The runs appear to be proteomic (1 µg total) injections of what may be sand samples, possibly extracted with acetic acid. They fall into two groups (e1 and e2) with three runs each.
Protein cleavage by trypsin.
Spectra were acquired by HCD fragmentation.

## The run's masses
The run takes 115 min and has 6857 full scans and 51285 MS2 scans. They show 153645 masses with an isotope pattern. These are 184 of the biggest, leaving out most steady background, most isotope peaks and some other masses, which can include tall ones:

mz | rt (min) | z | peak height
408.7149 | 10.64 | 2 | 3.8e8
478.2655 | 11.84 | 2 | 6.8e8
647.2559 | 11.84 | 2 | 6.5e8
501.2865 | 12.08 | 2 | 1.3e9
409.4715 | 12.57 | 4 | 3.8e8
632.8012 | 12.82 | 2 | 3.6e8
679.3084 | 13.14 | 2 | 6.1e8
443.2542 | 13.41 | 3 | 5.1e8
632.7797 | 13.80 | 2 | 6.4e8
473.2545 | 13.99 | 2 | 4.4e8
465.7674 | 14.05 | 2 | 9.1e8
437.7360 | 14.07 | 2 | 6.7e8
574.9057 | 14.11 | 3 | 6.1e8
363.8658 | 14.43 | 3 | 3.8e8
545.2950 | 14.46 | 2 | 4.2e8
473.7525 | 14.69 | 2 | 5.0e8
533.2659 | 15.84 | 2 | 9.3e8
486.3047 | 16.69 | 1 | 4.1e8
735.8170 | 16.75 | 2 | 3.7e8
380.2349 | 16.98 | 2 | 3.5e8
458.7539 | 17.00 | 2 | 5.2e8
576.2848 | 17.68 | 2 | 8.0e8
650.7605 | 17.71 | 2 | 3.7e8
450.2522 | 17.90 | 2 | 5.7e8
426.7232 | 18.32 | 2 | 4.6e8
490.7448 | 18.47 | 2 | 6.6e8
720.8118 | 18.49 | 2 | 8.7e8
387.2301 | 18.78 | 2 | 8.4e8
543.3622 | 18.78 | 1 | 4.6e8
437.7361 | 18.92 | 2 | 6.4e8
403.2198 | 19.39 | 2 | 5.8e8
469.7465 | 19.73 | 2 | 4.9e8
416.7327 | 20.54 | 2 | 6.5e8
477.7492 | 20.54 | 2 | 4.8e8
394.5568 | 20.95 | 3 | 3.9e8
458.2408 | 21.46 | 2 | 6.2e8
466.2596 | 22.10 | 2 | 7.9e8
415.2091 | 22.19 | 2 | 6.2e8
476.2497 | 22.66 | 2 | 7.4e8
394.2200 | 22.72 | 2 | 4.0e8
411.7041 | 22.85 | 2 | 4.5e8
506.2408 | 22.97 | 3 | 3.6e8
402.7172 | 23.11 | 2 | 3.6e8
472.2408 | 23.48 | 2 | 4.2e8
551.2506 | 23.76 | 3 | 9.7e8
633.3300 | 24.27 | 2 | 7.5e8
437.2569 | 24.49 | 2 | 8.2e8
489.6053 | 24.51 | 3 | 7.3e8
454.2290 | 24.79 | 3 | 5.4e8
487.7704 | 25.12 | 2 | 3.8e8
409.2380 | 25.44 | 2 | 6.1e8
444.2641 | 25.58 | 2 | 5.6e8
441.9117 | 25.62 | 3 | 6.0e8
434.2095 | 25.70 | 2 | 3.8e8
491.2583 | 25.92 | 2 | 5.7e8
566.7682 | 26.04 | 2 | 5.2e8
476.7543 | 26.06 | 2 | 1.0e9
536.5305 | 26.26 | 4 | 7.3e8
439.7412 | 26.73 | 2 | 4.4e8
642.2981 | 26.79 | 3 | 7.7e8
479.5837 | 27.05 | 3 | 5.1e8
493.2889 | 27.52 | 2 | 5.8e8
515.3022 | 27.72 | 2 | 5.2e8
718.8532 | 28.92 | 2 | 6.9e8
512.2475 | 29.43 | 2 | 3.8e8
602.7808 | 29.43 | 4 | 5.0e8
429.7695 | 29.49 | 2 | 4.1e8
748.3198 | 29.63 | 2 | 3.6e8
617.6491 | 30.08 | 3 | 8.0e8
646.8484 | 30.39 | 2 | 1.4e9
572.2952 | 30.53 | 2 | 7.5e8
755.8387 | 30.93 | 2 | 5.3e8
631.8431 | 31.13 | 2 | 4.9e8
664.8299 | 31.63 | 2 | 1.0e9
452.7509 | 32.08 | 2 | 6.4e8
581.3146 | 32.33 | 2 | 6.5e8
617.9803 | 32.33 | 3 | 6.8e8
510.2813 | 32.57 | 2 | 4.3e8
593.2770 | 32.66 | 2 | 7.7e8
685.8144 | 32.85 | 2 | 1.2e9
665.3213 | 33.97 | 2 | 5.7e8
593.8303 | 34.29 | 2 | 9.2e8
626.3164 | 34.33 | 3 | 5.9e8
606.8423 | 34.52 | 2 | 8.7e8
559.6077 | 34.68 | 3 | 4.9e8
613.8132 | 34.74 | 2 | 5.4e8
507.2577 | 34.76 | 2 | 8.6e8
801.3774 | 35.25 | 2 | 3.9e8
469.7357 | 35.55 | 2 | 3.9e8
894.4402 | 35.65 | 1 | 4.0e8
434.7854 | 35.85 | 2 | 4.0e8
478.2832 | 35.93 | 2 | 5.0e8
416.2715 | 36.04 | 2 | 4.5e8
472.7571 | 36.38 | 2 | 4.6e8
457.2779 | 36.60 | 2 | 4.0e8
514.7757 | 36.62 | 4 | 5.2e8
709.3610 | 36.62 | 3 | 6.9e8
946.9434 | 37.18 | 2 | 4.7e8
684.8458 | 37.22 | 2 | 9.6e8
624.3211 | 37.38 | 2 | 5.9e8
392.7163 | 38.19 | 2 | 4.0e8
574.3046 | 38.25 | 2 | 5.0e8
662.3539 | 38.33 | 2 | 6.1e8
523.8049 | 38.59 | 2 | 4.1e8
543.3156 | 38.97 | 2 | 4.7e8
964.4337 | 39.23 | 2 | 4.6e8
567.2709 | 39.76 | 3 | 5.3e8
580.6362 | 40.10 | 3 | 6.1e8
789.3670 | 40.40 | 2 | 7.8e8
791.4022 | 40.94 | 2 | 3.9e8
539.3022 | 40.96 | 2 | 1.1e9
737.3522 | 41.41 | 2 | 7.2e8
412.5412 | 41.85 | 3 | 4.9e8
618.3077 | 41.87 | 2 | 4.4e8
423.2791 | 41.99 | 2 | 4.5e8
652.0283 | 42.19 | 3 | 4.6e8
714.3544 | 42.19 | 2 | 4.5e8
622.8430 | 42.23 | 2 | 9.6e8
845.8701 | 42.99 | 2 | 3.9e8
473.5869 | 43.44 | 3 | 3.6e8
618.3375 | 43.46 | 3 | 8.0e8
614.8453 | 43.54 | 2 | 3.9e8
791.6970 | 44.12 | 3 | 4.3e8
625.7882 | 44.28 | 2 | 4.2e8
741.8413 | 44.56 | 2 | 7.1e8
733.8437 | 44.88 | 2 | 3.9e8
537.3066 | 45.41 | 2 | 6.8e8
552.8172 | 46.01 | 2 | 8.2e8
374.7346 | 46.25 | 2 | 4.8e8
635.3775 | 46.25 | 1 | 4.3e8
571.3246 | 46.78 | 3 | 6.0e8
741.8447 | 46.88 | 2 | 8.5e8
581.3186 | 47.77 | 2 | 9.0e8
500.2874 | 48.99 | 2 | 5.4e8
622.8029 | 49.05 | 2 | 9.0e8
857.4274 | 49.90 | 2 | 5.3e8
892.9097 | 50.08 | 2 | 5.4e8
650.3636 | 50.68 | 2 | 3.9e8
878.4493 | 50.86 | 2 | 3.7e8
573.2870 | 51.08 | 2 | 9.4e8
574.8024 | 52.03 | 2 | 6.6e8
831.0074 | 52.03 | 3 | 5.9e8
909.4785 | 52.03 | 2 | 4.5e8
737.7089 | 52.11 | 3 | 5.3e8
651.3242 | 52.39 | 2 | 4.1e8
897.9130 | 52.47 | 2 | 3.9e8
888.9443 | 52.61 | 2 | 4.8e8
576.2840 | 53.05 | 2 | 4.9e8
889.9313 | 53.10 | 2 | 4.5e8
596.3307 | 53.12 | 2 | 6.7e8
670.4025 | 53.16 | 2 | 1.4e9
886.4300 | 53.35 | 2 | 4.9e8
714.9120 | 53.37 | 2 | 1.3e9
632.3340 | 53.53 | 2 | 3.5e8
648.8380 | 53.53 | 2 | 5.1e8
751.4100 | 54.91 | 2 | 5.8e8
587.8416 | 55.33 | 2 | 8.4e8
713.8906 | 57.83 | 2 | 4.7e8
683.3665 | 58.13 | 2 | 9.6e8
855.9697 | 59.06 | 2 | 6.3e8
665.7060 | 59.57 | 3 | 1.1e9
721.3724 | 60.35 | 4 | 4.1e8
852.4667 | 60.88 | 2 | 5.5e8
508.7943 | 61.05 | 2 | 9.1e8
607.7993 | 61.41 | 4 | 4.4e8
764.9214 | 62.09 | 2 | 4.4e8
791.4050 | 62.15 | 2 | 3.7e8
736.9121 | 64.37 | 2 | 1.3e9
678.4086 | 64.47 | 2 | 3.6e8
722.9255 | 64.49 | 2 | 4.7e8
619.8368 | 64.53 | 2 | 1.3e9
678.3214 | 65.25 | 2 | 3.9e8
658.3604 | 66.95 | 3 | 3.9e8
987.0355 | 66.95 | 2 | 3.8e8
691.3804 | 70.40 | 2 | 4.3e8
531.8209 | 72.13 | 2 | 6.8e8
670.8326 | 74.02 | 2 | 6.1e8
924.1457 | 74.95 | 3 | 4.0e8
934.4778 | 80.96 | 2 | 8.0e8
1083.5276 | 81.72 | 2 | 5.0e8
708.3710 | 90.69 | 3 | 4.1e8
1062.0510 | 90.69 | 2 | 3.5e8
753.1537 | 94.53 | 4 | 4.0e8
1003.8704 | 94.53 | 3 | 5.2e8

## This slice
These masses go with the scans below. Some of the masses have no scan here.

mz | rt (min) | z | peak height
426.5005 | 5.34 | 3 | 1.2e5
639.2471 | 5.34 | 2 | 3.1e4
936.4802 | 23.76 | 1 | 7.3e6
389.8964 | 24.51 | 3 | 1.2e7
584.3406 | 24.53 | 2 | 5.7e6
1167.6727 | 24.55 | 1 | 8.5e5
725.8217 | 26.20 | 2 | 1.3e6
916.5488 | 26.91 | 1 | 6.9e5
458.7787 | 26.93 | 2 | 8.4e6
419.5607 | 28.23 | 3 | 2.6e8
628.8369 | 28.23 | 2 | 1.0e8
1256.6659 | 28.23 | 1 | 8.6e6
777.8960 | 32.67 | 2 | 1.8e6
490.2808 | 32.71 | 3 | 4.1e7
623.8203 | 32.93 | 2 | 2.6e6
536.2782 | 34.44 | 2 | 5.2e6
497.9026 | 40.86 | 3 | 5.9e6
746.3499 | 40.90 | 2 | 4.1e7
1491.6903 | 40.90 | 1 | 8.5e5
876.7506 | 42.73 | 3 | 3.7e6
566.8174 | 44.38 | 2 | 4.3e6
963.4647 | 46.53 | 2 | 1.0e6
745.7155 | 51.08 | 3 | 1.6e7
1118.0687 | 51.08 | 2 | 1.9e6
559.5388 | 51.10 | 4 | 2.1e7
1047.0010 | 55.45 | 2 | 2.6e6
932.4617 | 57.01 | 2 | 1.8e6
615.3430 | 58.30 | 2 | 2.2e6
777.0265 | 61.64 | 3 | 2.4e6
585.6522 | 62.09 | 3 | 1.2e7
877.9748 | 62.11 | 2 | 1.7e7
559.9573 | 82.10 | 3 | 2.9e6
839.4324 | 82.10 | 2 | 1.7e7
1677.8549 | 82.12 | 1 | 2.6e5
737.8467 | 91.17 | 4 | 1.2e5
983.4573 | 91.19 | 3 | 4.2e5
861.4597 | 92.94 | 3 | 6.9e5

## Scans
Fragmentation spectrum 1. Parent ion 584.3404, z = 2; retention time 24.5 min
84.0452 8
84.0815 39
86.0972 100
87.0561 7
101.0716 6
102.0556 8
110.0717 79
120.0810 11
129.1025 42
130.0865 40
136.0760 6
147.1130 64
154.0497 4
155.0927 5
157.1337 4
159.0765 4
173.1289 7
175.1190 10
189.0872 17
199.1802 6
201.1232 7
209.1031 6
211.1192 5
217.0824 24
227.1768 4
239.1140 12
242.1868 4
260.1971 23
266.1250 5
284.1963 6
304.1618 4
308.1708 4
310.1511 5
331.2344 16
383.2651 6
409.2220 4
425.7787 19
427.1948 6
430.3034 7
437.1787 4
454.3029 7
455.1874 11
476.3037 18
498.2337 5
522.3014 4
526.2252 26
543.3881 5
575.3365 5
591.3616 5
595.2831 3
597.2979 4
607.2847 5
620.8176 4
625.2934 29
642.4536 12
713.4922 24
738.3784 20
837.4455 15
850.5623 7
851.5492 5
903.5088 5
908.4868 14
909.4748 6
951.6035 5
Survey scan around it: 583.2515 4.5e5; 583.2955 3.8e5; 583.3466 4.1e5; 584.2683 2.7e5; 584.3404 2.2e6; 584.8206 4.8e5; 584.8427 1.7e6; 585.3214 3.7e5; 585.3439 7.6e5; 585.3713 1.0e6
Suggested sequence: SETHAVIVALK
Reliability: secure
Fragment ions: 84.0452 is immonium E-H2O; 84.0815 is immonium K-NH3; 86.0972 is immonium L/I; 102.0556 is immonium E; 110.0717 is immonium H; 129.1025 is y1-H2O+; 130.0865 is y1-NH3+; 147.1130 is y1+; 189.0872 is a2+; 209.1031 is int(HA); 211.1192 is int(TH-CO); 217.0824 is b2+; 239.1140 is int(TH); 242.1868 is y2-H2O+; 260.1971 is y2+; 284.1963 is int(AVI); 308.1708 is int(HAV); 310.1511 is int(THA); 331.2344 is y3+; 383.2651 is int(AVIV); 409.2220 is int(THAV); 425.7787 is y8++; 427.1948 is a4+; 430.3034 is y4+; 437.1787 is b4-H2O+; 455.1874 is b4+; 476.3037 is y9++; 498.2337 is a5+; 526.2252 is b5+; 543.3881 is y5+; 575.3365 is precursor-H2O++; 597.2979 is a6+; 607.2847 is b6-H2O+; 625.2934 is b6+; 642.4536 is y6+; 713.4922 is y7+; 738.3784 is b7+; 837.4455 is b8+; 908.4868 is b9+; 951.6035 is y9+

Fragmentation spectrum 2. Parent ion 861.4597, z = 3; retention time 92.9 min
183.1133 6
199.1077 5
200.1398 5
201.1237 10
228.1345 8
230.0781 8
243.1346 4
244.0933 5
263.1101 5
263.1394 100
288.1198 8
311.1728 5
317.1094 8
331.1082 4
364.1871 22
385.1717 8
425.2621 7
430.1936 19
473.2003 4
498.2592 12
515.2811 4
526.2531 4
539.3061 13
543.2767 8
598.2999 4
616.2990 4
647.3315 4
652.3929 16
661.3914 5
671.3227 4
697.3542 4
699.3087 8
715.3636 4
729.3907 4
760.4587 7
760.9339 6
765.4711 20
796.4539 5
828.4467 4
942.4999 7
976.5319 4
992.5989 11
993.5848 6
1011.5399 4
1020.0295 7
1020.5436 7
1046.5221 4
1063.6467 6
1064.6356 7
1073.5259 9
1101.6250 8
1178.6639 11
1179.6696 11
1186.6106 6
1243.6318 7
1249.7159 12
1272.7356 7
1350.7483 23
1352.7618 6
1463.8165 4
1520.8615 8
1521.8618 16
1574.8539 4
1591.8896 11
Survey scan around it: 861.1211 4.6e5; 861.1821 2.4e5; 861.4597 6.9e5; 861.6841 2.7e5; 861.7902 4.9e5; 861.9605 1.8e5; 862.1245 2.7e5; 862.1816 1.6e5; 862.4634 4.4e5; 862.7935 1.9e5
Suggested sequence: no confident match
Seems to contain ions of: LSDNISC[Carbamidomethyl]TVAGITADANILINHLR/3 at m/z 861.12, with 201.1237 is b2+; 425.2621 is y3+; 430.1936 is b4+; 539.3061 is y4+; 543.2767 is b5+; 652.3929 is y5+; 765.4711 is y6+; 992.5989 is y8+; 1178.6639 is y10+; 1350.7483 is y12+; 1520.8615 is y14+; 1591.8896 is y15+

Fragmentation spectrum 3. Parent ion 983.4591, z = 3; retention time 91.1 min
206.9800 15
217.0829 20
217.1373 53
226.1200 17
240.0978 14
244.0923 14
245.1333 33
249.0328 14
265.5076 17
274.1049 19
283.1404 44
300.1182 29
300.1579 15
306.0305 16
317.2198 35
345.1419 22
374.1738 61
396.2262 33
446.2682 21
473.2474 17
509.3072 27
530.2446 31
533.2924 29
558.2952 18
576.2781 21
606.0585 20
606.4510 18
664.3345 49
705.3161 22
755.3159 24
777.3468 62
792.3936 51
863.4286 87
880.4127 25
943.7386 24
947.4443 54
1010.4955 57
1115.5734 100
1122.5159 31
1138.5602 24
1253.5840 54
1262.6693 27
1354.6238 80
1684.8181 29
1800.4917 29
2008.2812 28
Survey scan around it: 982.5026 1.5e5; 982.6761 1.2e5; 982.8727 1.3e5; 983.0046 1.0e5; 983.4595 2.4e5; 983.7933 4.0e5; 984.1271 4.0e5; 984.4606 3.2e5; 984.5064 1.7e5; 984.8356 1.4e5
Suggested sequence: LMEVETGADAFTESITDQFAQMSEGLK
Reliability: secure
Fragment ions: 217.0829 is int(ES); 217.1373 is a2+; 244.0923 is int(DQ); 245.1333 is b2+; 274.1049 is int(SEG); 300.1579 is int(EGL); 317.2198 is y3+; 345.1419 is int(TDQ); 374.1738 is b3+; 446.2682 is y4+; 473.2474 is b4+; 533.2924 is y5+; 664.3345 is y6+; 792.3936 is y7+; 863.4286 is y8+; 1010.4955 is y9+; 1138.5602 is y10+; 1253.5840 is y11+; 1354.6238 is y12+

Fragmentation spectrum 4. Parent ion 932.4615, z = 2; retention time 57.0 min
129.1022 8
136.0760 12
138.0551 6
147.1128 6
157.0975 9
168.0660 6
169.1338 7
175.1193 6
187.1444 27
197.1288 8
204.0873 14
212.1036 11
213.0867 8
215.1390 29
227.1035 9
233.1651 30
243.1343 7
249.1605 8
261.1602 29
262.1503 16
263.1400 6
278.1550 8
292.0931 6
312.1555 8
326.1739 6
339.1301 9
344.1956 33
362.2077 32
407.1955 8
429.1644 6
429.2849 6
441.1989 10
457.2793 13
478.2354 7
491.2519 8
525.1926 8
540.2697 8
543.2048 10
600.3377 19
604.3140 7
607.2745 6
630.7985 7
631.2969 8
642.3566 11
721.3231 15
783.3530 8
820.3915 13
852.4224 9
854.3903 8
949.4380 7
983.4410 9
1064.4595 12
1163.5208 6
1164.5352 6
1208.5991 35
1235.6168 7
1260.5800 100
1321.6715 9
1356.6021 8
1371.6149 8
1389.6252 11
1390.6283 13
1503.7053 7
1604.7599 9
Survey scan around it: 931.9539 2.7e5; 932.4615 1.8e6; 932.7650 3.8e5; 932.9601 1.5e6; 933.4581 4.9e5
Suggested sequence: FITLEPVDEVNEAEMK
Reliability: secure
Fragment ions: 129.1022 is y1-H2O+; 147.1128 is y1+; 169.1338 is int(PV-CO); 187.1444 is int(IT-CO); 197.1288 is int(PV); 215.1390 is int(IT); 227.1035 is int(EP); 233.1651 is a2+; 243.1343 is int(LE); 261.1602 is b2+; 278.1550 is y2+; 312.1555 is int(PVD); 326.1739 is int(EPV); 344.1956 is b3-H2O+; 362.2077 is b3+; 407.1955 is y3+; 441.1989 is int(EPVD); 457.2793 is b4-H2O+; 478.2354 is y4+; 540.2697 is int(PVDEV); 607.2745 is y5+; 630.7985 is y11++; 631.2969 is y11++ 13C; 721.3231 is y6+; 820.3915 is y7+; 949.4380 is y8+; 1064.4595 is y9+; 1163.5208 is y10+; 1260.5800 is y11+; 1371.6149 is y12-H2O+; 1389.6252 is y12+; 1390.6283 is y12+ 13C

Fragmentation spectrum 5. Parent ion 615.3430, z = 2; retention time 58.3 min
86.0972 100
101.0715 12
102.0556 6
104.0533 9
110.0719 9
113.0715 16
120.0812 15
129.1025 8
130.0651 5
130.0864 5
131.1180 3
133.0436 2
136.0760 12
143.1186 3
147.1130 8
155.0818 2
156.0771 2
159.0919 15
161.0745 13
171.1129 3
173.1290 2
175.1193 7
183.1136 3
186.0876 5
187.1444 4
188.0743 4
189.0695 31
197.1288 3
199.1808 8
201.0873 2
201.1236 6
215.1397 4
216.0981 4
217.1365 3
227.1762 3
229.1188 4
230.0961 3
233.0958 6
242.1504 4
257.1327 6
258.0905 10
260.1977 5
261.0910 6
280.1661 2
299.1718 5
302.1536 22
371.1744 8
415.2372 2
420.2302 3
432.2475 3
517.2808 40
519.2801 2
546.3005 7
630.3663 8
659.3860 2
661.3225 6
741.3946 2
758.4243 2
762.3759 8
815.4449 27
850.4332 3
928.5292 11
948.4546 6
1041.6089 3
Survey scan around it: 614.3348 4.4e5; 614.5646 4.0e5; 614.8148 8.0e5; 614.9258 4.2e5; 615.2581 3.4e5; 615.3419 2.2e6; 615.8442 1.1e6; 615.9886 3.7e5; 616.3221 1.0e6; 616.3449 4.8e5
Suggested sequence: GMLLGQLPC[Carbamidomethyl]LK
Reliability: secure
Fragment ions: 86.0972 is immonium L/I; 101.0715 is immonium Q; 104.0533 is immonium M; 129.1025 is y1-H2O+; 130.0864 is y1-NH3+; 133.0436 is immonium C(cam); 143.1186 is int(LG-CO); 147.1130 is y1+; 161.0745 is a2+; 171.1129 is int(LG); 186.0876 is int(GQ); 189.0695 is b2+; 199.1808 is int(LL-CO); 227.1762 is int(LL); 230.0961 is int(PC[Carbamidomethyl]-CO); 258.0905 is int(PC[Carbamidomethyl]); 260.1977 is y2+; 299.1718 is int(LGQ); 302.1536 is b3+; 371.1744 is int(LPC[Carbamidomethyl]); 415.2372 is b4+; 420.2302 is y3+; 517.2808 is y4+; 630.3663 is y5+; 741.3946 is y6-NH3+; 758.4243 is y6+; 815.4449 is y7+; 928.5292 is y8+; 1041.6089 is y9+
Further peaks fit a co-eluting peptide: LQSQVTLQWTDGNTVR/3 at m/z 615.99, with 175.1193 is y1+; 242.1504 is b2+; 546.3005 is y5+; 661.3225 is y6+; 762.3759 is y7+; 948.4546 is y8+

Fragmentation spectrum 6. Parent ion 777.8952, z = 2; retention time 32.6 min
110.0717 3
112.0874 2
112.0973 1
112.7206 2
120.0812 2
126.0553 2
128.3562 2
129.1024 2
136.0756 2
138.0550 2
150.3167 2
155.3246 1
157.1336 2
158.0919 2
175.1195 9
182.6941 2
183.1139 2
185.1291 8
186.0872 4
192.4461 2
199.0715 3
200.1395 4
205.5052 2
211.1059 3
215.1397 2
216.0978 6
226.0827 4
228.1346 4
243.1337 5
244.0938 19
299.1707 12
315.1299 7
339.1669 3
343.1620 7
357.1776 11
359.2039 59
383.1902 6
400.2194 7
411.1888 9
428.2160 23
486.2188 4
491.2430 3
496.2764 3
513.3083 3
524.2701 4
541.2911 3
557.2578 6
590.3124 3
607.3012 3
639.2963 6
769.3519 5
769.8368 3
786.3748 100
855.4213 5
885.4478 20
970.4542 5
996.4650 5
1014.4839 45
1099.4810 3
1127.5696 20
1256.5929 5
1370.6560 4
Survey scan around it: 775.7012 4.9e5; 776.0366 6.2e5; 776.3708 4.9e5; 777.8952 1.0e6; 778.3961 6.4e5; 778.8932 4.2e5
Suggested sequence: LANEIEVPTNDPSR
Reliability: secure
Fragment ions: 112.0874 is immonium R-NH3; 157.1336 is a2+; 158.0919 is y1-NH3+; 175.1195 is y1+; 185.1291 is b2+; 186.0872 is int(AN); 215.1397 is int(EI-CO); 216.0978 is int(TN); 226.0827 is int(NE-H2O); 243.1337 is int(EI); 244.0938 is int(NE); 299.1707 is b3+; 315.1299 is int(ANE); 339.1669 is int(NEI-H2O); 357.1776 is int(NEI); 359.2039 is y3+; 400.2194 is a4+; 411.1888 is b4-NH3+; 428.2160 is b4+; 486.2188 is int(NEIE); 524.2701 is b5-NH3+; 541.2911 is b5+; 769.3519 is y7-NH3+; 786.3748 is y7+; 885.4478 is y8+; 996.4650 is y9-H2O+; 1014.4839 is y9+; 1127.5696 is y10+; 1256.5929 is y11+; 1370.6560 is y12+

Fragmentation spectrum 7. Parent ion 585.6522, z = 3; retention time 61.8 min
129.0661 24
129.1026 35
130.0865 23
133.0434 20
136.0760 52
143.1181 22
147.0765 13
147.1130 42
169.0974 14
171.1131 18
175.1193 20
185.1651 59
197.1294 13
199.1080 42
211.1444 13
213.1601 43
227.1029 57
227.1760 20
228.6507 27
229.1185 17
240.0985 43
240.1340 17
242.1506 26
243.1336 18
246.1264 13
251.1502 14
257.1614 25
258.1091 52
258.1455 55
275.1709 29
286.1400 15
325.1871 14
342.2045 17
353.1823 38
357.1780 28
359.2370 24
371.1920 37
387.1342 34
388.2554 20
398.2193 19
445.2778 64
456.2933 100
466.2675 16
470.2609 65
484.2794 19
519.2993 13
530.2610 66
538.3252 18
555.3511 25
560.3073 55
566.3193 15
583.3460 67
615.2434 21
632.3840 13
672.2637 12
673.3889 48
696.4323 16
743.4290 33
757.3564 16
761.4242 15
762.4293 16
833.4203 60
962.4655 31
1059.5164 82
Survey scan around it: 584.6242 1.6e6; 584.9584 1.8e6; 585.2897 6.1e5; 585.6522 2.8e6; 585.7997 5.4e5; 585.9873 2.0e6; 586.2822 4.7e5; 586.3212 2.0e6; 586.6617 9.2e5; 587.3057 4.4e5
Suggested sequence: LVEQLLPEC[Carbamidomethyl]LDGLQK
Reliability: secure
Fragment ions: 129.1026 is y1-H2O+; 130.0865 is y1-NH3+; 133.0434 is immonium C(cam); 143.1181 is int(GL-CO); 147.1130 is y1+; 171.1131 is int(GL); 185.1651 is a2+; 199.1080 is int(PE-CO); 211.1444 is int(LP); 213.1601 is b2+; 227.1029 is int(PE); 227.1760 is int(LL); 229.1185 is int(VE); 240.0985 is int(EQ-H2O); 242.1506 is int(QL); 257.1614 is y2-H2O+; 258.1091 is int(EQ); 258.1455 is y2-NH3+; 275.1709 is y2+; 286.1400 is int(LDG); 342.2045 is b3+; 353.1823 is int(EQL-H2O); 357.1780 is int(VEQ); 371.1920 is int(EQL); 387.1342 is int(PEC[Carbamidomethyl]); 388.2554 is y3+; 445.2778 is y4+; 470.2609 is b4+; 484.2794 is int(EQLL); 530.2610 is y9++; 555.3511 is a5+; 560.3073 is y5+; 566.3193 is b5-NH3+; 583.3460 is b5+; 615.2434 is int(PEC[Carbamidomethyl]LD); 672.2637 is int(PEC[Carbamidomethyl]LDG); 673.3889 is y6+; 696.4323 is b6+; 833.4203 is y7+; 962.4655 is y8+; 1059.5164 is y9+

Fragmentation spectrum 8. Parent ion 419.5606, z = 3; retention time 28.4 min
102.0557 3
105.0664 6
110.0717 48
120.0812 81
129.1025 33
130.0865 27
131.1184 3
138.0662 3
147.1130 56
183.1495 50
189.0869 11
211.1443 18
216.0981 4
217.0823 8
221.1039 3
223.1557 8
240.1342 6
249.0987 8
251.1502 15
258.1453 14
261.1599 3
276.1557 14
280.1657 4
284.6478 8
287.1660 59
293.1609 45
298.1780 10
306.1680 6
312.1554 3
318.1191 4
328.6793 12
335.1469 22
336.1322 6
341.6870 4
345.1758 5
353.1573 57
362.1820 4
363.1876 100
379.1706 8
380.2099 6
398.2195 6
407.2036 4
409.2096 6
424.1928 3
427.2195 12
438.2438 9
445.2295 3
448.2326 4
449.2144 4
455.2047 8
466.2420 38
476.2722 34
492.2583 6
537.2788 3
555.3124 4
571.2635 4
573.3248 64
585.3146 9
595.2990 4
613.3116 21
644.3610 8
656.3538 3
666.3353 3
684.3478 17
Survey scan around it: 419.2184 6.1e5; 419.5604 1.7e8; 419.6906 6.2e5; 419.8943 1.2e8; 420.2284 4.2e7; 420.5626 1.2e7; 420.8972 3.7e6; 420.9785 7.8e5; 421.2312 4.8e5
Suggested sequence: SQHLFAPISEK
Reliability: secure
Fragment ions: 102.0557 is immonium E; 110.0717 is immonium H; 120.0812 is immonium F; 129.1025 is y1-H2O+; 130.0865 is y1-NH3+; 147.1130 is y1+; 183.1495 is int(PI-CO); 189.0869 is int(SE-CO); 211.1443 is int(PI); 216.0981 is b2+; 217.0823 is int(SE); 223.1557 is int(HL-CO); 251.1502 is int(HL); 258.1453 is y2-H2O+; 261.1599 is int(LF); 276.1557 is y2+; 280.1657 is int(PIS-H2O); 287.1660 is y5++; 298.1780 is int(PIS); 335.1469 is b3-H2O+; 336.1322 is b3-NH3+; 345.1758 is y3-H2O+; 353.1573 is b3+; 363.1876 is y3+; 398.2195 is int(HLF); 427.2195 is int(PISE); 438.2438 is a4+; 448.2326 is b4-H2O+; 449.2144 is b4-NH3+; 466.2420 is b4+; 476.2722 is y4+; 555.3124 is y5-H2O+; 573.3248 is y5+; 585.3146 is y10++; 595.2990 is b5-H2O+; 613.3116 is b5+; 644.3610 is y6+; 656.3538 is a6+; 666.3353 is b6-H2O+; 684.3478 is b6+

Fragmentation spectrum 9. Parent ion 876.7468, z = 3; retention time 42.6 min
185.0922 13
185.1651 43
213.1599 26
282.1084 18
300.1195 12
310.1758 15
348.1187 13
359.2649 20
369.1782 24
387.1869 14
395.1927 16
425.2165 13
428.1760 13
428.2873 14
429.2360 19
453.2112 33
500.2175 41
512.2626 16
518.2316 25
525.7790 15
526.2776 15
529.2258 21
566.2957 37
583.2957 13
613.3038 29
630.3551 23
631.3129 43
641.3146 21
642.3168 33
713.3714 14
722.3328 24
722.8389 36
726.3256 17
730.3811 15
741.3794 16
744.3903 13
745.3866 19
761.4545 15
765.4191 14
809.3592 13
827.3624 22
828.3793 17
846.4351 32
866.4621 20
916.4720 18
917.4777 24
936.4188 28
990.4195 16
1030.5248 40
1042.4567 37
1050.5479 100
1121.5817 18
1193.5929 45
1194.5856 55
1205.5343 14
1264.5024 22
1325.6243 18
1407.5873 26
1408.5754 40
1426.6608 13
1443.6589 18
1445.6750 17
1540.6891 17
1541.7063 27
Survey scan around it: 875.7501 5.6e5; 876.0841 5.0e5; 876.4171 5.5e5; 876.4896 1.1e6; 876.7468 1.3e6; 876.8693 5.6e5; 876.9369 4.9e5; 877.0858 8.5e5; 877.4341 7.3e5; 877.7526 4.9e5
Suggested sequence: HTDVIC[Carbamidomethyl]TSQYSDVAPSTGGEIVYK picked at isotope +1
Reliability: probable
Fragment ions: 310.1758 is y2+; 425.2165 is y8-NH3++; 429.2360 is int(TDVI); 453.2112 is b4+; 525.7790 is y10++; 526.2776 is y10++ 13C; 529.2258 is int(PSTGGE); 566.2957 is b5+; 726.3256 is b6+; 765.4191 is y7+; 809.3592 is b7-H2O+; 827.3624 is b7+; 866.4621 is y8+; 1042.4567 is b9+; 1050.5479 is y10+; 1121.5817 is y11+; 1205.5343 is b10+; 1407.5873 is b12+

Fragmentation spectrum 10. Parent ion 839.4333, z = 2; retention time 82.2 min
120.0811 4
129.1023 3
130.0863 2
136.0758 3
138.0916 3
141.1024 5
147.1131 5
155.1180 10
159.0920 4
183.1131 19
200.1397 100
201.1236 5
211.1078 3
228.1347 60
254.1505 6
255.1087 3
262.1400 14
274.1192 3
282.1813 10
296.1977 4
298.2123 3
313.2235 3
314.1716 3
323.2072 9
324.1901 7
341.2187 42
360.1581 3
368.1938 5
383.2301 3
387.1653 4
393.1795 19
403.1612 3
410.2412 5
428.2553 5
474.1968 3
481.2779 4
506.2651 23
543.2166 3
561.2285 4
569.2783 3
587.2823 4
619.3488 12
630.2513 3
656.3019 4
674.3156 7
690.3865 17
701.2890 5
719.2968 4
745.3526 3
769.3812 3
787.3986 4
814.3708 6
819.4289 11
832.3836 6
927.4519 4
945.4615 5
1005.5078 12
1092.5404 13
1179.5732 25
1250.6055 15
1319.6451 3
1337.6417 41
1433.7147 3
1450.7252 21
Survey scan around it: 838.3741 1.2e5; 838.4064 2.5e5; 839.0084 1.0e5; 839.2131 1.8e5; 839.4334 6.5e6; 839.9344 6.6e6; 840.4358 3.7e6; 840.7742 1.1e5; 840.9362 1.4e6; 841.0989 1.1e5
Suggested sequence: NLLSASSWEALLMDK
Reliability: secure
Fragment ions: 129.1023 is y1-H2O+; 130.0863 is y1-NH3+; 147.1131 is y1+; 159.0920 is immonium W; 183.1131 is int(LS-H2O); 200.1397 is a2+; 201.1236 is int(LS); 211.1078 is b2-NH3+; 228.1347 is b2+; 262.1400 is y2+; 274.1192 is int(SW); 298.2123 is int(ALL); 313.2235 is a3+; 314.1716 is int(EAL); 323.2072 is b3-H2O+; 324.1901 is b3-NH3+; 341.2187 is b3+; 360.1581 is int(LMD); 387.1653 is int(WEA); 393.1795 is y3+; 403.1612 is int(SWE); 410.2412 is b4-H2O+; 428.2553 is b4+; 474.1968 is int(SWEA); 481.2779 is b5-H2O+; 506.2651 is y4+; 619.3488 is y5+; 690.3865 is y6+; 819.4289 is y7+; 1005.5078 is y8+; 1092.5404 is y9+; 1179.5732 is y10+; 1250.6055 is y11+; 1337.6417 is y12+; 1450.7252 is y13+

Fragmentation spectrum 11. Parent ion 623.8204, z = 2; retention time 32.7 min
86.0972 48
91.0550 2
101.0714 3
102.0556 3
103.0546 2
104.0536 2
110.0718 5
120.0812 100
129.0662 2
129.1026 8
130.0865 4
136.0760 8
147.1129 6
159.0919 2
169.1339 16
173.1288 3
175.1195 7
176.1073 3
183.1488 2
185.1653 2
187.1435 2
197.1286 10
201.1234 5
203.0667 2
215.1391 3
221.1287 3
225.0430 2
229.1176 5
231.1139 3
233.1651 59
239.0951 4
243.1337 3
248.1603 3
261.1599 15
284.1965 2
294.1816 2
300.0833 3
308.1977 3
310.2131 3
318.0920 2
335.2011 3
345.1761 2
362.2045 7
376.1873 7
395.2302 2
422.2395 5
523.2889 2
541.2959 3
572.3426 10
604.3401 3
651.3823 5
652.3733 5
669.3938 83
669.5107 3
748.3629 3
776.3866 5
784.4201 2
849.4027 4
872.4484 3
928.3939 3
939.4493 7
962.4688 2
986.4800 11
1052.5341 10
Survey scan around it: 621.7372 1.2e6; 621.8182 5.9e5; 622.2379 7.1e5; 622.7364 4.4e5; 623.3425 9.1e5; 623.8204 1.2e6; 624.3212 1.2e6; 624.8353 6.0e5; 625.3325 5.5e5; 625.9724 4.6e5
Suggested sequence: FLDSDPPINTK
Reliability: secure
Fragment ions: 86.0972 is immonium L/I; 120.0812 is immonium F; 129.1026 is y1-H2O+; 130.0865 is y1-NH3+; 147.1129 is y1+; 201.1234 is int(LD-CO); 203.0667 is int(DS); 229.1176 is int(LD); 233.1651 is a2+; 248.1603 is y2+; 261.1599 is b2+; 300.0833 is int(DSD-H2O); 308.1977 is int(PPI); 318.0920 is int(DSD); 335.2011 is y6++; 345.1761 is y3-NH3+; 362.2045 is y3+; 376.1873 is b3+; 422.2395 is int(PPIN); 523.2889 is int(PPINT); 572.3426 is y5+; 651.3823 is y6-H2O+; 652.3733 is y6-NH3+; 669.3938 is y6+; 784.4201 is y7+; 986.4800 is y9+

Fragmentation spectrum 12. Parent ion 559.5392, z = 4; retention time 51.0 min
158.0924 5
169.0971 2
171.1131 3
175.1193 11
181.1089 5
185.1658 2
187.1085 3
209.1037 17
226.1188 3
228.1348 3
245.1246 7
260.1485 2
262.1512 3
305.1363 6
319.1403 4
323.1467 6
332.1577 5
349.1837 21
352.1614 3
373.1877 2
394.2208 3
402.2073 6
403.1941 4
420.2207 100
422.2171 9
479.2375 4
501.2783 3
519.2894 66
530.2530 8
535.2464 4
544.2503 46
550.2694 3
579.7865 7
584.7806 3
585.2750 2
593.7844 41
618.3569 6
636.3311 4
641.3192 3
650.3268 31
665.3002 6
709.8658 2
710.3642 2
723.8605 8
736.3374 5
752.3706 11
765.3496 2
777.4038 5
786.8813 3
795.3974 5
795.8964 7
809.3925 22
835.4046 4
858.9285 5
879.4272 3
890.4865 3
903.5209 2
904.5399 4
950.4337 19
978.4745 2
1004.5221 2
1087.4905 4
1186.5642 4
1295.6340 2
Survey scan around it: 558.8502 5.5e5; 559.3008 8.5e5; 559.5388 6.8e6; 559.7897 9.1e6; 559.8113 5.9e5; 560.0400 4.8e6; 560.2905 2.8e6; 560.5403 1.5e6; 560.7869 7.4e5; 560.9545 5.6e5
Suggested sequence: HANVGADAVDHVIFGNVVASSR
Reliability: secure
Fragment ions: 158.0924 is y1-NH3+; 171.1131 is int(AV); 175.1193 is y1+; 181.1089 is a2+; 209.1037 is b2+; 228.1348 is int(VGA); 245.1246 is y2-NH3+; 260.1485 is y5++; 262.1512 is y2+; 305.1363 is b3-H2O+; 319.1403 is int(FGN); 323.1467 is b3+; 332.1577 is y3-NH3+; 349.1837 is y3+; 352.1614 is int(VDH); 394.2208 is a4+; 402.2073 is y4-H2O+; 403.1941 is y4-NH3+; 420.2207 is y4+; 422.2171 is b4+; 479.2375 is b5+; 501.2783 is y5-H2O+; 519.2894 is y5+; 535.2464 is b11-H2O++; 544.2503 is b11++; 550.2694 is b6+; 584.7806 is b12-H2O++; 585.2750 is b12-NH3++; 593.7844 is b12++; 618.3569 is y6+; 641.3192 is b13-H2O++; 650.3268 is b13++; 665.3002 is b7+; 723.8605 is b14++; 736.3374 is b8+; 752.3706 is b15++; 777.4038 is y15-NH3++; 809.3925 is b16++; 835.4046 is b9+; 858.9285 is b17++; 950.4337 is b10+; 1087.4905 is b11+; 1186.5642 is b12+

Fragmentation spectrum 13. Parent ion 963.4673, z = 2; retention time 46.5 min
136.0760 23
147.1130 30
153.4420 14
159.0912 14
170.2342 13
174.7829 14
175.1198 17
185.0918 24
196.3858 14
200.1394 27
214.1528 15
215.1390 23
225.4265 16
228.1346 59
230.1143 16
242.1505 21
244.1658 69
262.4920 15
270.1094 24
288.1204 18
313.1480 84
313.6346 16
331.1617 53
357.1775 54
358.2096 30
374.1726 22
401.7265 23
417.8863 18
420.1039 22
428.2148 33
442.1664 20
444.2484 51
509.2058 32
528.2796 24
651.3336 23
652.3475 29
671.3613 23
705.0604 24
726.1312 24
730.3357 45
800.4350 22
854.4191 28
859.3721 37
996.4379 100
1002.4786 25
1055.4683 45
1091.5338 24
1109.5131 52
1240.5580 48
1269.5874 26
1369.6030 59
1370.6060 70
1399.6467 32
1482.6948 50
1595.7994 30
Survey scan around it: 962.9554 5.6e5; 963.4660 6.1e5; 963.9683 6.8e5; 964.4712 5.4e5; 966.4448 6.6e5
Suggested sequence: TTQLLEMIHENEENPK
Reliability: secure
Fragment ions: 147.1130 is y1+; 185.0918 is b2-H2O+; 230.1143 is int(TQ); 242.1505 is int(QL); 244.1658 is y2+; 313.1480 is b3-H2O+; 331.1617 is b3+; 358.2096 is y3+; 374.1726 is int(LEM); 444.2484 is b4+; 730.3357 is y6+; 859.3721 is y7+; 996.4379 is y8+; 1109.5131 is y9+; 1240.5580 is y10+; 1369.6030 is y11+; 1370.6060 is y11+ 13C; 1482.6948 is y12+; 1595.7994 is y13+

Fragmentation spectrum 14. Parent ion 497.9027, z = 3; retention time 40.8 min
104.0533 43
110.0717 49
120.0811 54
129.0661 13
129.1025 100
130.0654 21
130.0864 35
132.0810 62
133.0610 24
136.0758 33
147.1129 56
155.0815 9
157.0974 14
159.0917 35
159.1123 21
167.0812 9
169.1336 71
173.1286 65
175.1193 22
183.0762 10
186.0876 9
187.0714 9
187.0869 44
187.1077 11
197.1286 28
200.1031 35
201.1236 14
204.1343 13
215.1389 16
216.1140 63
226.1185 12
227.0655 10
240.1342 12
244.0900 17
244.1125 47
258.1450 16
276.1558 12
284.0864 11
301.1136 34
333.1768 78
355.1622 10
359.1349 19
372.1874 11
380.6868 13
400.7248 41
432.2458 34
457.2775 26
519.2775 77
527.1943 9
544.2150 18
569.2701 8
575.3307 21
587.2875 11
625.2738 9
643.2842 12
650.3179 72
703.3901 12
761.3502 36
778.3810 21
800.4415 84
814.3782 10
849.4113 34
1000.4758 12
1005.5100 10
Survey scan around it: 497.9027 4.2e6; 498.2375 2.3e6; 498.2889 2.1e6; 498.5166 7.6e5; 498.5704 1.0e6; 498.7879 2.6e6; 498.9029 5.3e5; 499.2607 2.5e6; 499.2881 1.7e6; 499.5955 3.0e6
Suggested sequence: GWDQGVAQMSVGEK
Reliability: secure
Fragment ions: 104.0533 is immonium M; 129.1025 is y1-H2O+; 130.0864 is y1-NH3+; 147.1129 is y1+; 157.0974 is int(GV); 159.0917 is immonium W; 159.1123 is int(SV-CO); 186.0876 is int(QG); 187.0714 is int(GE); 187.1077 is int(SV); 200.1031 is int(AQ); 216.1140 is a2+; 258.1450 is y2-H2O+; 276.1558 is y2+; 301.1136 is int(DQG); 333.1768 is y3+; 359.1349 is b3+; 380.6868 is y7-H2O++; 432.2458 is y4+; 519.2775 is y5+; 527.1943 is b5-NH3+; 544.2150 is b5+; 625.2738 is b6-H2O+; 643.2842 is b6+; 650.3179 is y6+; 761.3502 is y7-NH3+; 778.3810 is y7+; 849.4113 is y8+; 1005.5100 is y10+

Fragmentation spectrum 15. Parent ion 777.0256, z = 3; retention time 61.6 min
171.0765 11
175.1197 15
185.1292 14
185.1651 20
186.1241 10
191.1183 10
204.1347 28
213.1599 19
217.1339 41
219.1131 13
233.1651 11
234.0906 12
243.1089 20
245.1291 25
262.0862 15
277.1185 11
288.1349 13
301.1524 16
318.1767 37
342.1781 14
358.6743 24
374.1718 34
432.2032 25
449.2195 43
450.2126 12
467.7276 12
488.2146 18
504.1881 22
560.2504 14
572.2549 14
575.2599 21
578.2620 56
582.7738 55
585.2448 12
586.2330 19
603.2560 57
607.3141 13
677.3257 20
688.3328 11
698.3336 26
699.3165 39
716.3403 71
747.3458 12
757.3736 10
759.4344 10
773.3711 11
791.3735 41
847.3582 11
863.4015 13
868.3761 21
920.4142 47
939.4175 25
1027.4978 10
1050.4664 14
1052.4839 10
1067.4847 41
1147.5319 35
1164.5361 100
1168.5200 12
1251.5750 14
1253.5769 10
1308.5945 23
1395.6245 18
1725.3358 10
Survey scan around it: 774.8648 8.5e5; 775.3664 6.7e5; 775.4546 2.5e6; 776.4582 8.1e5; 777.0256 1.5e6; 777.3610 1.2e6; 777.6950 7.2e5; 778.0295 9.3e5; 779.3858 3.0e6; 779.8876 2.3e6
Suggested sequence: C[Carbamidomethyl]TNGAVLFASGSPFENVEMNGK
Reliability: secure
Fragment ions: 185.1651 is int(VL-CO); 186.1241 is y2-H2O+; 191.1183 is int(FA-CO); 204.1347 is y2+; 213.1599 is int(VL); 217.1339 is int(PF-CO); 219.1131 is int(FA); 234.0906 is a2+; 243.1089 is int(NGA); 245.1291 is int(PF); 262.0862 is b2+; 277.1185 is int(FE); 301.1524 is y3-NH3+; 318.1767 is y3+; 342.1781 is int(NGAV); 374.1718 is int(PFE); 449.2195 is y4+; 488.2146 is int(PFEN); 504.1881 is b5+; 560.2504 is y5-H2O+; 575.2599 is a6+; 578.2620 is y5+; 582.7738 is y10++; 585.2448 is b6-H2O+; 586.2330 is b6-NH3+; 603.2560 is b6+; 677.3257 is y6+; 698.3336 is b7-H2O+; 699.3165 is b7-NH3+; 716.3403 is b7+; 791.3735 is y7+; 863.4015 is b8+; 920.4142 is y8+; 1050.4664 is y9-NH3+; 1067.4847 is y9+; 1147.5319 is b12-H2O+; 1164.5361 is y10+; 1251.5750 is y11+; 1308.5945 is y12+; 1395.6245 is y13+

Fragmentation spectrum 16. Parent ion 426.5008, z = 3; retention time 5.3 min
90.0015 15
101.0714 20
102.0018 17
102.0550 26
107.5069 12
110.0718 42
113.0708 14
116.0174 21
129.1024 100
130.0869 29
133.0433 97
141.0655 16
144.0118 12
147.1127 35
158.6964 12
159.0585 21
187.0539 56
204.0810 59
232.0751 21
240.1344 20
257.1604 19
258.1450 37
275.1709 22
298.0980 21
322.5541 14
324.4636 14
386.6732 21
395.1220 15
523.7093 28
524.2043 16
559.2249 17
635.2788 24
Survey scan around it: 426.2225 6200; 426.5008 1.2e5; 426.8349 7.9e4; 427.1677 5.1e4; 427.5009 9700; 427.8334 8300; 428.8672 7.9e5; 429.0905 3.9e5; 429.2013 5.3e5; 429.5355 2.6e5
Suggested sequence: C[Carbamidomethyl]ANC[Carbamidomethyl]HC[Carbamidomethyl]AEQK
Reliability: secure
Fragment ions: 101.0714 is immonium Q; 102.0550 is immonium E; 110.0718 is immonium H; 129.1024 is y1-H2O+; 130.0869 is y1-NH3+; 133.0433 is a1+; 147.1127 is y1+; 204.0810 is a2+; 232.0751 is b2+; 257.1604 is y2-H2O+; 258.1450 is y2-NH3+; 275.1709 is y2+; 298.0980 is int(C[Carbamidomethyl]H); 386.6732 is y6++; 523.7093 is y8++; 559.2249 is y9++; 635.2788 is y5+

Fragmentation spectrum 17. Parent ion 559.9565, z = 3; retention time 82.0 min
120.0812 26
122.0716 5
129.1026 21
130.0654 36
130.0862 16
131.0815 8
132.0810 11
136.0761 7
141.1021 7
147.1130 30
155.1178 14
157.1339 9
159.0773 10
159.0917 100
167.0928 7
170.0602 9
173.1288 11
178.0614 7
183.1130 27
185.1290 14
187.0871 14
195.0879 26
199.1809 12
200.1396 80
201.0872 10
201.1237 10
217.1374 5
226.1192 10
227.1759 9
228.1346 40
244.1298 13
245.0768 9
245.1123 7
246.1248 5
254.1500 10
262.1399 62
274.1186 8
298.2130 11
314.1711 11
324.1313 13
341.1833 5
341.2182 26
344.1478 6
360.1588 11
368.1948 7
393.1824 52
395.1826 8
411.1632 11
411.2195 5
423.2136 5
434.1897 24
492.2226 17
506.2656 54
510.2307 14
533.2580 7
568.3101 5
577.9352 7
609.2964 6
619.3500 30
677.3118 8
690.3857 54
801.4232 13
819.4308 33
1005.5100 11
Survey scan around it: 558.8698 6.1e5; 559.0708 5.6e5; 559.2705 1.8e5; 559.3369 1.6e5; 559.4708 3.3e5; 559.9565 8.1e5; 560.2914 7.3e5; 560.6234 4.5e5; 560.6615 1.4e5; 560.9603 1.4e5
The same neutral mass as scan 10, in a different charge state and at about the same time. Shared peaks include that scan's y1+, y2+, y3+, y4+, y5+, y6+, y7+ and y8+.
Suggested sequence: NLLSASSWEALLMDK
Reliability: secure
Fragment ions: 129.1026 is y1-H2O+; 130.0862 is y1-NH3+; 131.0815 is int(SA-CO); 147.1130 is y1+; 157.1339 is int(AL-CO); 159.0773 is int(SA); 159.0917 is immonium W; 173.1288 is int(LS-CO); 183.1130 is int(LS-H2O); 185.1290 is int(AL); 199.1809 is int(LL-CO); 200.1396 is a2+; 201.0872 is int(EA); 201.1237 is int(LS); 227.1759 is int(LL); 228.1346 is b2+; 244.1298 is y2-H2O+; 245.1123 is y2-NH3+; 246.1248 is int(SW-CO); 262.1399 is y2+; 274.1186 is int(SW); 298.2130 is int(ALL); 314.1711 is int(EAL); 341.2182 is b3+; 360.1588 is int(LMD); 393.1824 is y3+; 506.2656 is y4+; 568.3101 is b6-H2O+; 619.3500 is y5+; 690.3857 is y6+; 801.4232 is y7-H2O+; 819.4308 is y7+; 1005.5100 is y8+

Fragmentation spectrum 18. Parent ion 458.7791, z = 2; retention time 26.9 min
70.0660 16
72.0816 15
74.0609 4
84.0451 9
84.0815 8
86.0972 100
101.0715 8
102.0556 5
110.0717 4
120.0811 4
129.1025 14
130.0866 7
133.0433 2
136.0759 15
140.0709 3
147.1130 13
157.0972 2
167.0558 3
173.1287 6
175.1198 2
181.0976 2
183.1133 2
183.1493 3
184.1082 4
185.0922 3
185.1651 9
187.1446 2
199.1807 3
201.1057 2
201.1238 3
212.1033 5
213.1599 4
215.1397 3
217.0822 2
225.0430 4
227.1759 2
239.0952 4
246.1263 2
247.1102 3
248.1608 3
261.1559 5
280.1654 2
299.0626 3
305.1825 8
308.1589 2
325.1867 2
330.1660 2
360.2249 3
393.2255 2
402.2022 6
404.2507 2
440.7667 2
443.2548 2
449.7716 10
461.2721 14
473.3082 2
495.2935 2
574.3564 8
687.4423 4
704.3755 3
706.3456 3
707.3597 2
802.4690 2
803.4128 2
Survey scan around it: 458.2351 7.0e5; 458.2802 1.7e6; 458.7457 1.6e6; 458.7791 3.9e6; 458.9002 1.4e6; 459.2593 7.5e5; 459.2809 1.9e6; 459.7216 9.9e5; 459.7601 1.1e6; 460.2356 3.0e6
Suggested sequence: QTLLGVGTK
Reliability: secure
Fragment ions: 72.0816 is immonium V; 74.0609 is immonium T; 84.0451 is immonium Q-NH3; 84.0815 is immonium K-NH3; 86.0972 is immonium L/I; 101.0715 is a1+; 129.1025 is y1-H2O+; 130.0866 is y1-NH3+; 147.1130 is y1+; 157.0972 is int(GV); 187.1446 is int(TL-CO); 199.1807 is int(LL-CO); 212.1033 is b2-H2O+; 215.1397 is int(TL); 227.1759 is int(LL); 248.1608 is y2+; 305.1825 is y3+; 325.1867 is b3-H2O+; 404.2507 is y4+; 449.7716 is precursor-H2O++; 461.2721 is y5+; 495.2935 is b5-H2O+; 574.3564 is y6+; 687.4423 is y7+

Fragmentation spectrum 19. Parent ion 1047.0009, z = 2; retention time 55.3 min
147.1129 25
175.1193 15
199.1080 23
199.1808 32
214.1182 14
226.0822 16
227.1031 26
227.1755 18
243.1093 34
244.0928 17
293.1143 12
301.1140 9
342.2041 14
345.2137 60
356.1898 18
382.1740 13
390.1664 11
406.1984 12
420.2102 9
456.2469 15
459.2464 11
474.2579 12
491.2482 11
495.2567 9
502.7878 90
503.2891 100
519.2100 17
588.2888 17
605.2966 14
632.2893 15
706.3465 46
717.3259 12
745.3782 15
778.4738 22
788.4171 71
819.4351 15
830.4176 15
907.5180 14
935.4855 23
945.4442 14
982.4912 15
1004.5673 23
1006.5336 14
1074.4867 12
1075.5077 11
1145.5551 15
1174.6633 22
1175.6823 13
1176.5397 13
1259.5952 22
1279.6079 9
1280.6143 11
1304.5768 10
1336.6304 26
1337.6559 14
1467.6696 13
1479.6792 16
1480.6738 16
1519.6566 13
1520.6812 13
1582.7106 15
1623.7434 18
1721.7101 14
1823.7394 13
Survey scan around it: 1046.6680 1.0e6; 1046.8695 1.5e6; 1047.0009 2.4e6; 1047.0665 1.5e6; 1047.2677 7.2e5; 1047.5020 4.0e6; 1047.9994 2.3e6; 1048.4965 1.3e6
Suggested sequence: LLDQGSGYNYYITMEPTK
Reliability: secure
Fragment ions: 147.1129 is y1+; 199.1808 is a2+; 227.1755 is b2+; 301.1140 is int(DQG); 342.2041 is b3+; 345.2137 is y3+; 456.2469 is y4-H2O+; 474.2579 is y4+; 605.2966 is y5+; 706.3465 is y6+; 819.4351 is y7+; 982.4912 is y8+; 1145.5551 is y9+; 1259.5952 is y10+; 1479.6792 is y12+; 1480.6738 is y12+ 13C; 1623.7434 is y14+

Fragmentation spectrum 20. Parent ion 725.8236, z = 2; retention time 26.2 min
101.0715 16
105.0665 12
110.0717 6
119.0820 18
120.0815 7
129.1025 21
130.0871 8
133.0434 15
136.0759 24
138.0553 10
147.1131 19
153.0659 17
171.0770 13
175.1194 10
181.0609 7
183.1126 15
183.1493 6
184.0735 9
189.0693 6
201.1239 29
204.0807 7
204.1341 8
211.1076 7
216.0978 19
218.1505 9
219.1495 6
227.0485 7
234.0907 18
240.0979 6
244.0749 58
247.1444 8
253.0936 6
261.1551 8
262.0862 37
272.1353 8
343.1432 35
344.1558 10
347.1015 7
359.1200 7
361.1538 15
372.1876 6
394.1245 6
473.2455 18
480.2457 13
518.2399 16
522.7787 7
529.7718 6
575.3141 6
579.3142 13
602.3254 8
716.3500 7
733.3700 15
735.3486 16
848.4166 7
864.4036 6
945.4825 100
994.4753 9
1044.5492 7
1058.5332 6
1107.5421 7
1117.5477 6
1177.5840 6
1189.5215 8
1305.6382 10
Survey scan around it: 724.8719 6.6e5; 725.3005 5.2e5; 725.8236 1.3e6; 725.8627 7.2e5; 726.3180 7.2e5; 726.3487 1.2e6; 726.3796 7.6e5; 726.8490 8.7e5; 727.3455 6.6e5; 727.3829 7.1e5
Suggested sequence: EVDDQMMNVQNK
Reliability: probable
Fragment ions: 101.0715 is immonium Q; 129.1025 is y1-H2O+; 130.0871 is y1-NH3+; 147.1131 is y1+; 201.1239 is a2+; 211.1076 is b2-H2O+; 261.1551 is y2+; 372.1876 is y3-NH3+; 602.3254 is y5+; 716.3500 is y6-NH3+; 733.3700 is y6+; 864.4036 is y7+

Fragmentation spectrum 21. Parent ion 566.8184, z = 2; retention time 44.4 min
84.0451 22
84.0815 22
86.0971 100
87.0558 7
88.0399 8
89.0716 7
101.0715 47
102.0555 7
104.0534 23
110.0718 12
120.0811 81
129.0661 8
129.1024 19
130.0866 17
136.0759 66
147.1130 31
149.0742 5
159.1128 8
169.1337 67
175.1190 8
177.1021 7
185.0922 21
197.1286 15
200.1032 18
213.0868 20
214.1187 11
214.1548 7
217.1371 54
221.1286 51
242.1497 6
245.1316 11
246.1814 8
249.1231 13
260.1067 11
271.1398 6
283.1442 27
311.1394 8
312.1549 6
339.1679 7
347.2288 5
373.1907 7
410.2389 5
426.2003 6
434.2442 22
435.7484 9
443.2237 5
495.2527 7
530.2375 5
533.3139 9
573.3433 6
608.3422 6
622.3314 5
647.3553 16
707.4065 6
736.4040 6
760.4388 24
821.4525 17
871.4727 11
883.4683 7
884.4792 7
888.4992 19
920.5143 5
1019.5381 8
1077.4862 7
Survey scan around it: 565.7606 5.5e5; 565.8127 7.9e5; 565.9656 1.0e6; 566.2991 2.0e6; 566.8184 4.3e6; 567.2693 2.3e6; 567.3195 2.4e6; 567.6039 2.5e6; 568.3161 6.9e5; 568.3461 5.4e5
Suggested sequence: IMQINVGMVK
Reliability: secure
Fragment ions: 84.0451 is immonium Q-NH3; 84.0815 is immonium K-NH3; 86.0971 is immonium L/I; 87.0558 is immonium N; 101.0715 is immonium Q; 104.0534 is immonium M; 129.1024 is y1-H2O+; 130.0866 is y1-NH3+; 147.1130 is y1+; 217.1371 is a2+; 245.1316 is b2+; 246.1814 is y2+; 271.1398 is int(NVG); 373.1907 is b3+; 434.2442 is y4+; 533.3139 is y5+; 647.3553 is y6+; 760.4388 is y7+; 871.4727 is y8-NH3+; 888.4992 is y8+; 1019.5381 is y9+
Further peaks fit a co-eluting peptide: DPVNVNFSIK/2 at m/z 566.81, with 213.0868 is b2+; 312.1549 is b3+; 347.2288 is y3+; 426.2003 is b4+; 608.3422 is y5+; 707.4065 is y6+; 821.4525 is y7+

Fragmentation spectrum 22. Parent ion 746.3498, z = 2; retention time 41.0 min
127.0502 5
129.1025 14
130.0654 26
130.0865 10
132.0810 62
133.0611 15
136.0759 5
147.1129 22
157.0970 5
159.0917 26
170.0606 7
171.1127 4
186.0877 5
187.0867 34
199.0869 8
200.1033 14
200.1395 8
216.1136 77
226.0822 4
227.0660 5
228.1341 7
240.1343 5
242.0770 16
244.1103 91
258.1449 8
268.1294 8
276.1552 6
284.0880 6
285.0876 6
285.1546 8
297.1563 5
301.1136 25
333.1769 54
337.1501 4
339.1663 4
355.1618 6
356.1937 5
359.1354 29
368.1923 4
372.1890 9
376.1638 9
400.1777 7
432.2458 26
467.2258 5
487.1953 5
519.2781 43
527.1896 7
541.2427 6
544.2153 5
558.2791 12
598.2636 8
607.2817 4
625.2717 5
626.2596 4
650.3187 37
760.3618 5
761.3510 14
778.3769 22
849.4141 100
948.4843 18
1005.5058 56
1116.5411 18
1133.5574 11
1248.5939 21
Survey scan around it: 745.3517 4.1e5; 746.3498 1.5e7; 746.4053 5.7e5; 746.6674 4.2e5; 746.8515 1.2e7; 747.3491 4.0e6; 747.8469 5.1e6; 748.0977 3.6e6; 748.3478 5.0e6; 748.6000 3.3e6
The same neutral mass as scan 14, at another charge and at about the same time. The peaks in common include that scan's y2+, y3+, y4+, y5+, y6+, y7+, y8+ and y10+.
Suggested sequence: GWDQGVAQMSVGEK
Reliability: secure
Fragment ions: 129.1025 is y1-H2O+; 130.0865 is y1-NH3+; 147.1129 is y1+; 157.0970 is int(GV); 159.0917 is immonium W; 171.1127 is int(VA); 186.0877 is int(QG); 200.1033 is int(AQ); 216.1136 is a2+; 228.1341 is int(GVA); 244.1103 is b2+; 258.1449 is y2-H2O+; 276.1552 is y2+; 285.1546 is int(QGV); 301.1136 is int(DQG); 333.1769 is y3+; 356.1937 is int(QGVA); 359.1354 is b3+; 432.2458 is y4+; 487.1953 is b4+; 519.2781 is y5+; 527.1896 is b5-NH3+; 544.2153 is b5+; 558.2791 is y11-H2O++; 625.2717 is b6-H2O+; 626.2596 is b6-NH3+; 650.3187 is y6+; 760.3618 is y7-H2O+; 761.3510 is y7-NH3+; 778.3769 is y7+; 849.4141 is y8+; 948.4843 is y9+; 1005.5058 is y10+; 1116.5411 is y11-NH3+; 1133.5574 is y11+; 1248.5939 is y12+

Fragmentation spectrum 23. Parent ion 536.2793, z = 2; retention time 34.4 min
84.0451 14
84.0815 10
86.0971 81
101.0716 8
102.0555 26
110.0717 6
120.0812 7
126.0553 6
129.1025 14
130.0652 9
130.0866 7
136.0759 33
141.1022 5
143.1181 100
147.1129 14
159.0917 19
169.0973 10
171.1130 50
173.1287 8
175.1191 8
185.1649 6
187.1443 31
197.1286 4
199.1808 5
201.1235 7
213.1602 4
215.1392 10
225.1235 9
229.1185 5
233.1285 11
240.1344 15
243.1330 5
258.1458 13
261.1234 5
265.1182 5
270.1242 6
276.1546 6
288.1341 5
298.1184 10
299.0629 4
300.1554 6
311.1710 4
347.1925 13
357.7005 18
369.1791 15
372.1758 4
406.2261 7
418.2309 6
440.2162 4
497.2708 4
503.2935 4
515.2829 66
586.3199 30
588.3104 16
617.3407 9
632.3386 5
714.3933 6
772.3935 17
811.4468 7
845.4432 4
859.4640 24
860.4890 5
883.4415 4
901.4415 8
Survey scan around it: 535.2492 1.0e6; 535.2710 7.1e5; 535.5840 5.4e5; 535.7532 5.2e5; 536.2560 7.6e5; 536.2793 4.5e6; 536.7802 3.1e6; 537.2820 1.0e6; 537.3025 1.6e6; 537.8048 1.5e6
Suggested sequence: GLEWAPAAEK
Reliability: secure
Fragment ions: 84.0451 is immonium E-H2O; 84.0815 is immonium K-NH3; 86.0971 is immonium L/I; 102.0555 is immonium E; 129.1025 is y1-H2O+; 130.0866 is y1-NH3+; 141.1022 is int(AP-CO); 143.1181 is a2+; 147.1129 is y1+; 159.0917 is immonium W; 169.0973 is int(AP); 171.1130 is b2+; 215.1392 is int(LE-CO); 225.1235 is int(LE-H2O); 240.1344 is int(APA); 243.1330 is int(LE); 258.1458 is y5++; 276.1546 is y2+; 300.1554 is b3+; 311.1710 is int(APAA); 347.1925 is y3+; 369.1791 is int(PAAE); 418.2309 is y4+; 497.2708 is y5-H2O+; 515.2829 is y5+; 586.3199 is y6+; 772.3935 is y7+; 901.4415 is y8+

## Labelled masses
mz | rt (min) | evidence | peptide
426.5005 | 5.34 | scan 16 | C[Carbamidomethyl]ANC[Carbamidomethyl]HC[Carbamidomethyl]AEQK
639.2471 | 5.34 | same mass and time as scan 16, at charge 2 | C[Carbamidomethyl]ANC[Carbamidomethyl]HC[Carbamidomethyl]AEQK
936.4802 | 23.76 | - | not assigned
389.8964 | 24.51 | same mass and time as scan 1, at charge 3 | SETHAVIVALK
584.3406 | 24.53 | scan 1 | SETHAVIVALK
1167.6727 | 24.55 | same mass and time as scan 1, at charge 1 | SETHAVIVALK
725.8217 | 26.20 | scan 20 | EVDDQMMNVQNK
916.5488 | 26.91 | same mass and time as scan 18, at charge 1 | QTLLGVGTK
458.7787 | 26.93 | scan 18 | QTLLGVGTK
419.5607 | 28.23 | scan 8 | SQHLFAPISEK
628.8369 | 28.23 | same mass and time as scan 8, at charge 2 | SQHLFAPISEK
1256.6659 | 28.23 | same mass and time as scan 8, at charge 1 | SQHLFAPISEK
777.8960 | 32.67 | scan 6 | LANEIEVPTNDPSR
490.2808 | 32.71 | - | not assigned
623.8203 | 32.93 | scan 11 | FLDSDPPINTK
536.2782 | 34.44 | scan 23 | GLEWAPAAEK
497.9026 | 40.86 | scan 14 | GWDQGVAQMSVGEK
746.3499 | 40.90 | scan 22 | GWDQGVAQMSVGEK
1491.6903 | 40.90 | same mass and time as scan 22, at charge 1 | GWDQGVAQMSVGEK
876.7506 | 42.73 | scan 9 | HTDVIC[Carbamidomethyl]TSQYSDVAPSTGGEIVYK picked at isotope +1
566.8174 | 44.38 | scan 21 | IMQINVGMVK
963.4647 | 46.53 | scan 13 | TTQLLEMIHENEENPK
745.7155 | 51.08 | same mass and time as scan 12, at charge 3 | HANVGADAVDHVIFGNVVASSR
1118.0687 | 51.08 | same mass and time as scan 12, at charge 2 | HANVGADAVDHVIFGNVVASSR
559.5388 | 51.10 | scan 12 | HANVGADAVDHVIFGNVVASSR
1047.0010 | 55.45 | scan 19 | LLDQGSGYNYYITMEPTK
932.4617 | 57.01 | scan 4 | FITLEPVDEVNEAEMK
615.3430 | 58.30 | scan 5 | GMLLGQLPC[Carbamidomethyl]LK
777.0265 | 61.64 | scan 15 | C[Carbamidomethyl]TNGAVLFASGSPFENVEMNGK
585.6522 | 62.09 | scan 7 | LVEQLLPEC[Carbamidomethyl]LDGLQK
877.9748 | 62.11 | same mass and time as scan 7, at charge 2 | LVEQLLPEC[Carbamidomethyl]LDGLQK
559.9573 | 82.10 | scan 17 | NLLSASSWEALLMDK
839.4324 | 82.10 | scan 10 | NLLSASSWEALLMDK
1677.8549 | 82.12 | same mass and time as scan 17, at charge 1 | NLLSASSWEALLMDK
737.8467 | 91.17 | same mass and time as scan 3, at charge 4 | LMEVETGADAFTESITDQFAQMSEGLK
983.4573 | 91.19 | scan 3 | LMEVETGADAFTESITDQFAQMSEGLK
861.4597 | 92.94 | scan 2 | not assigned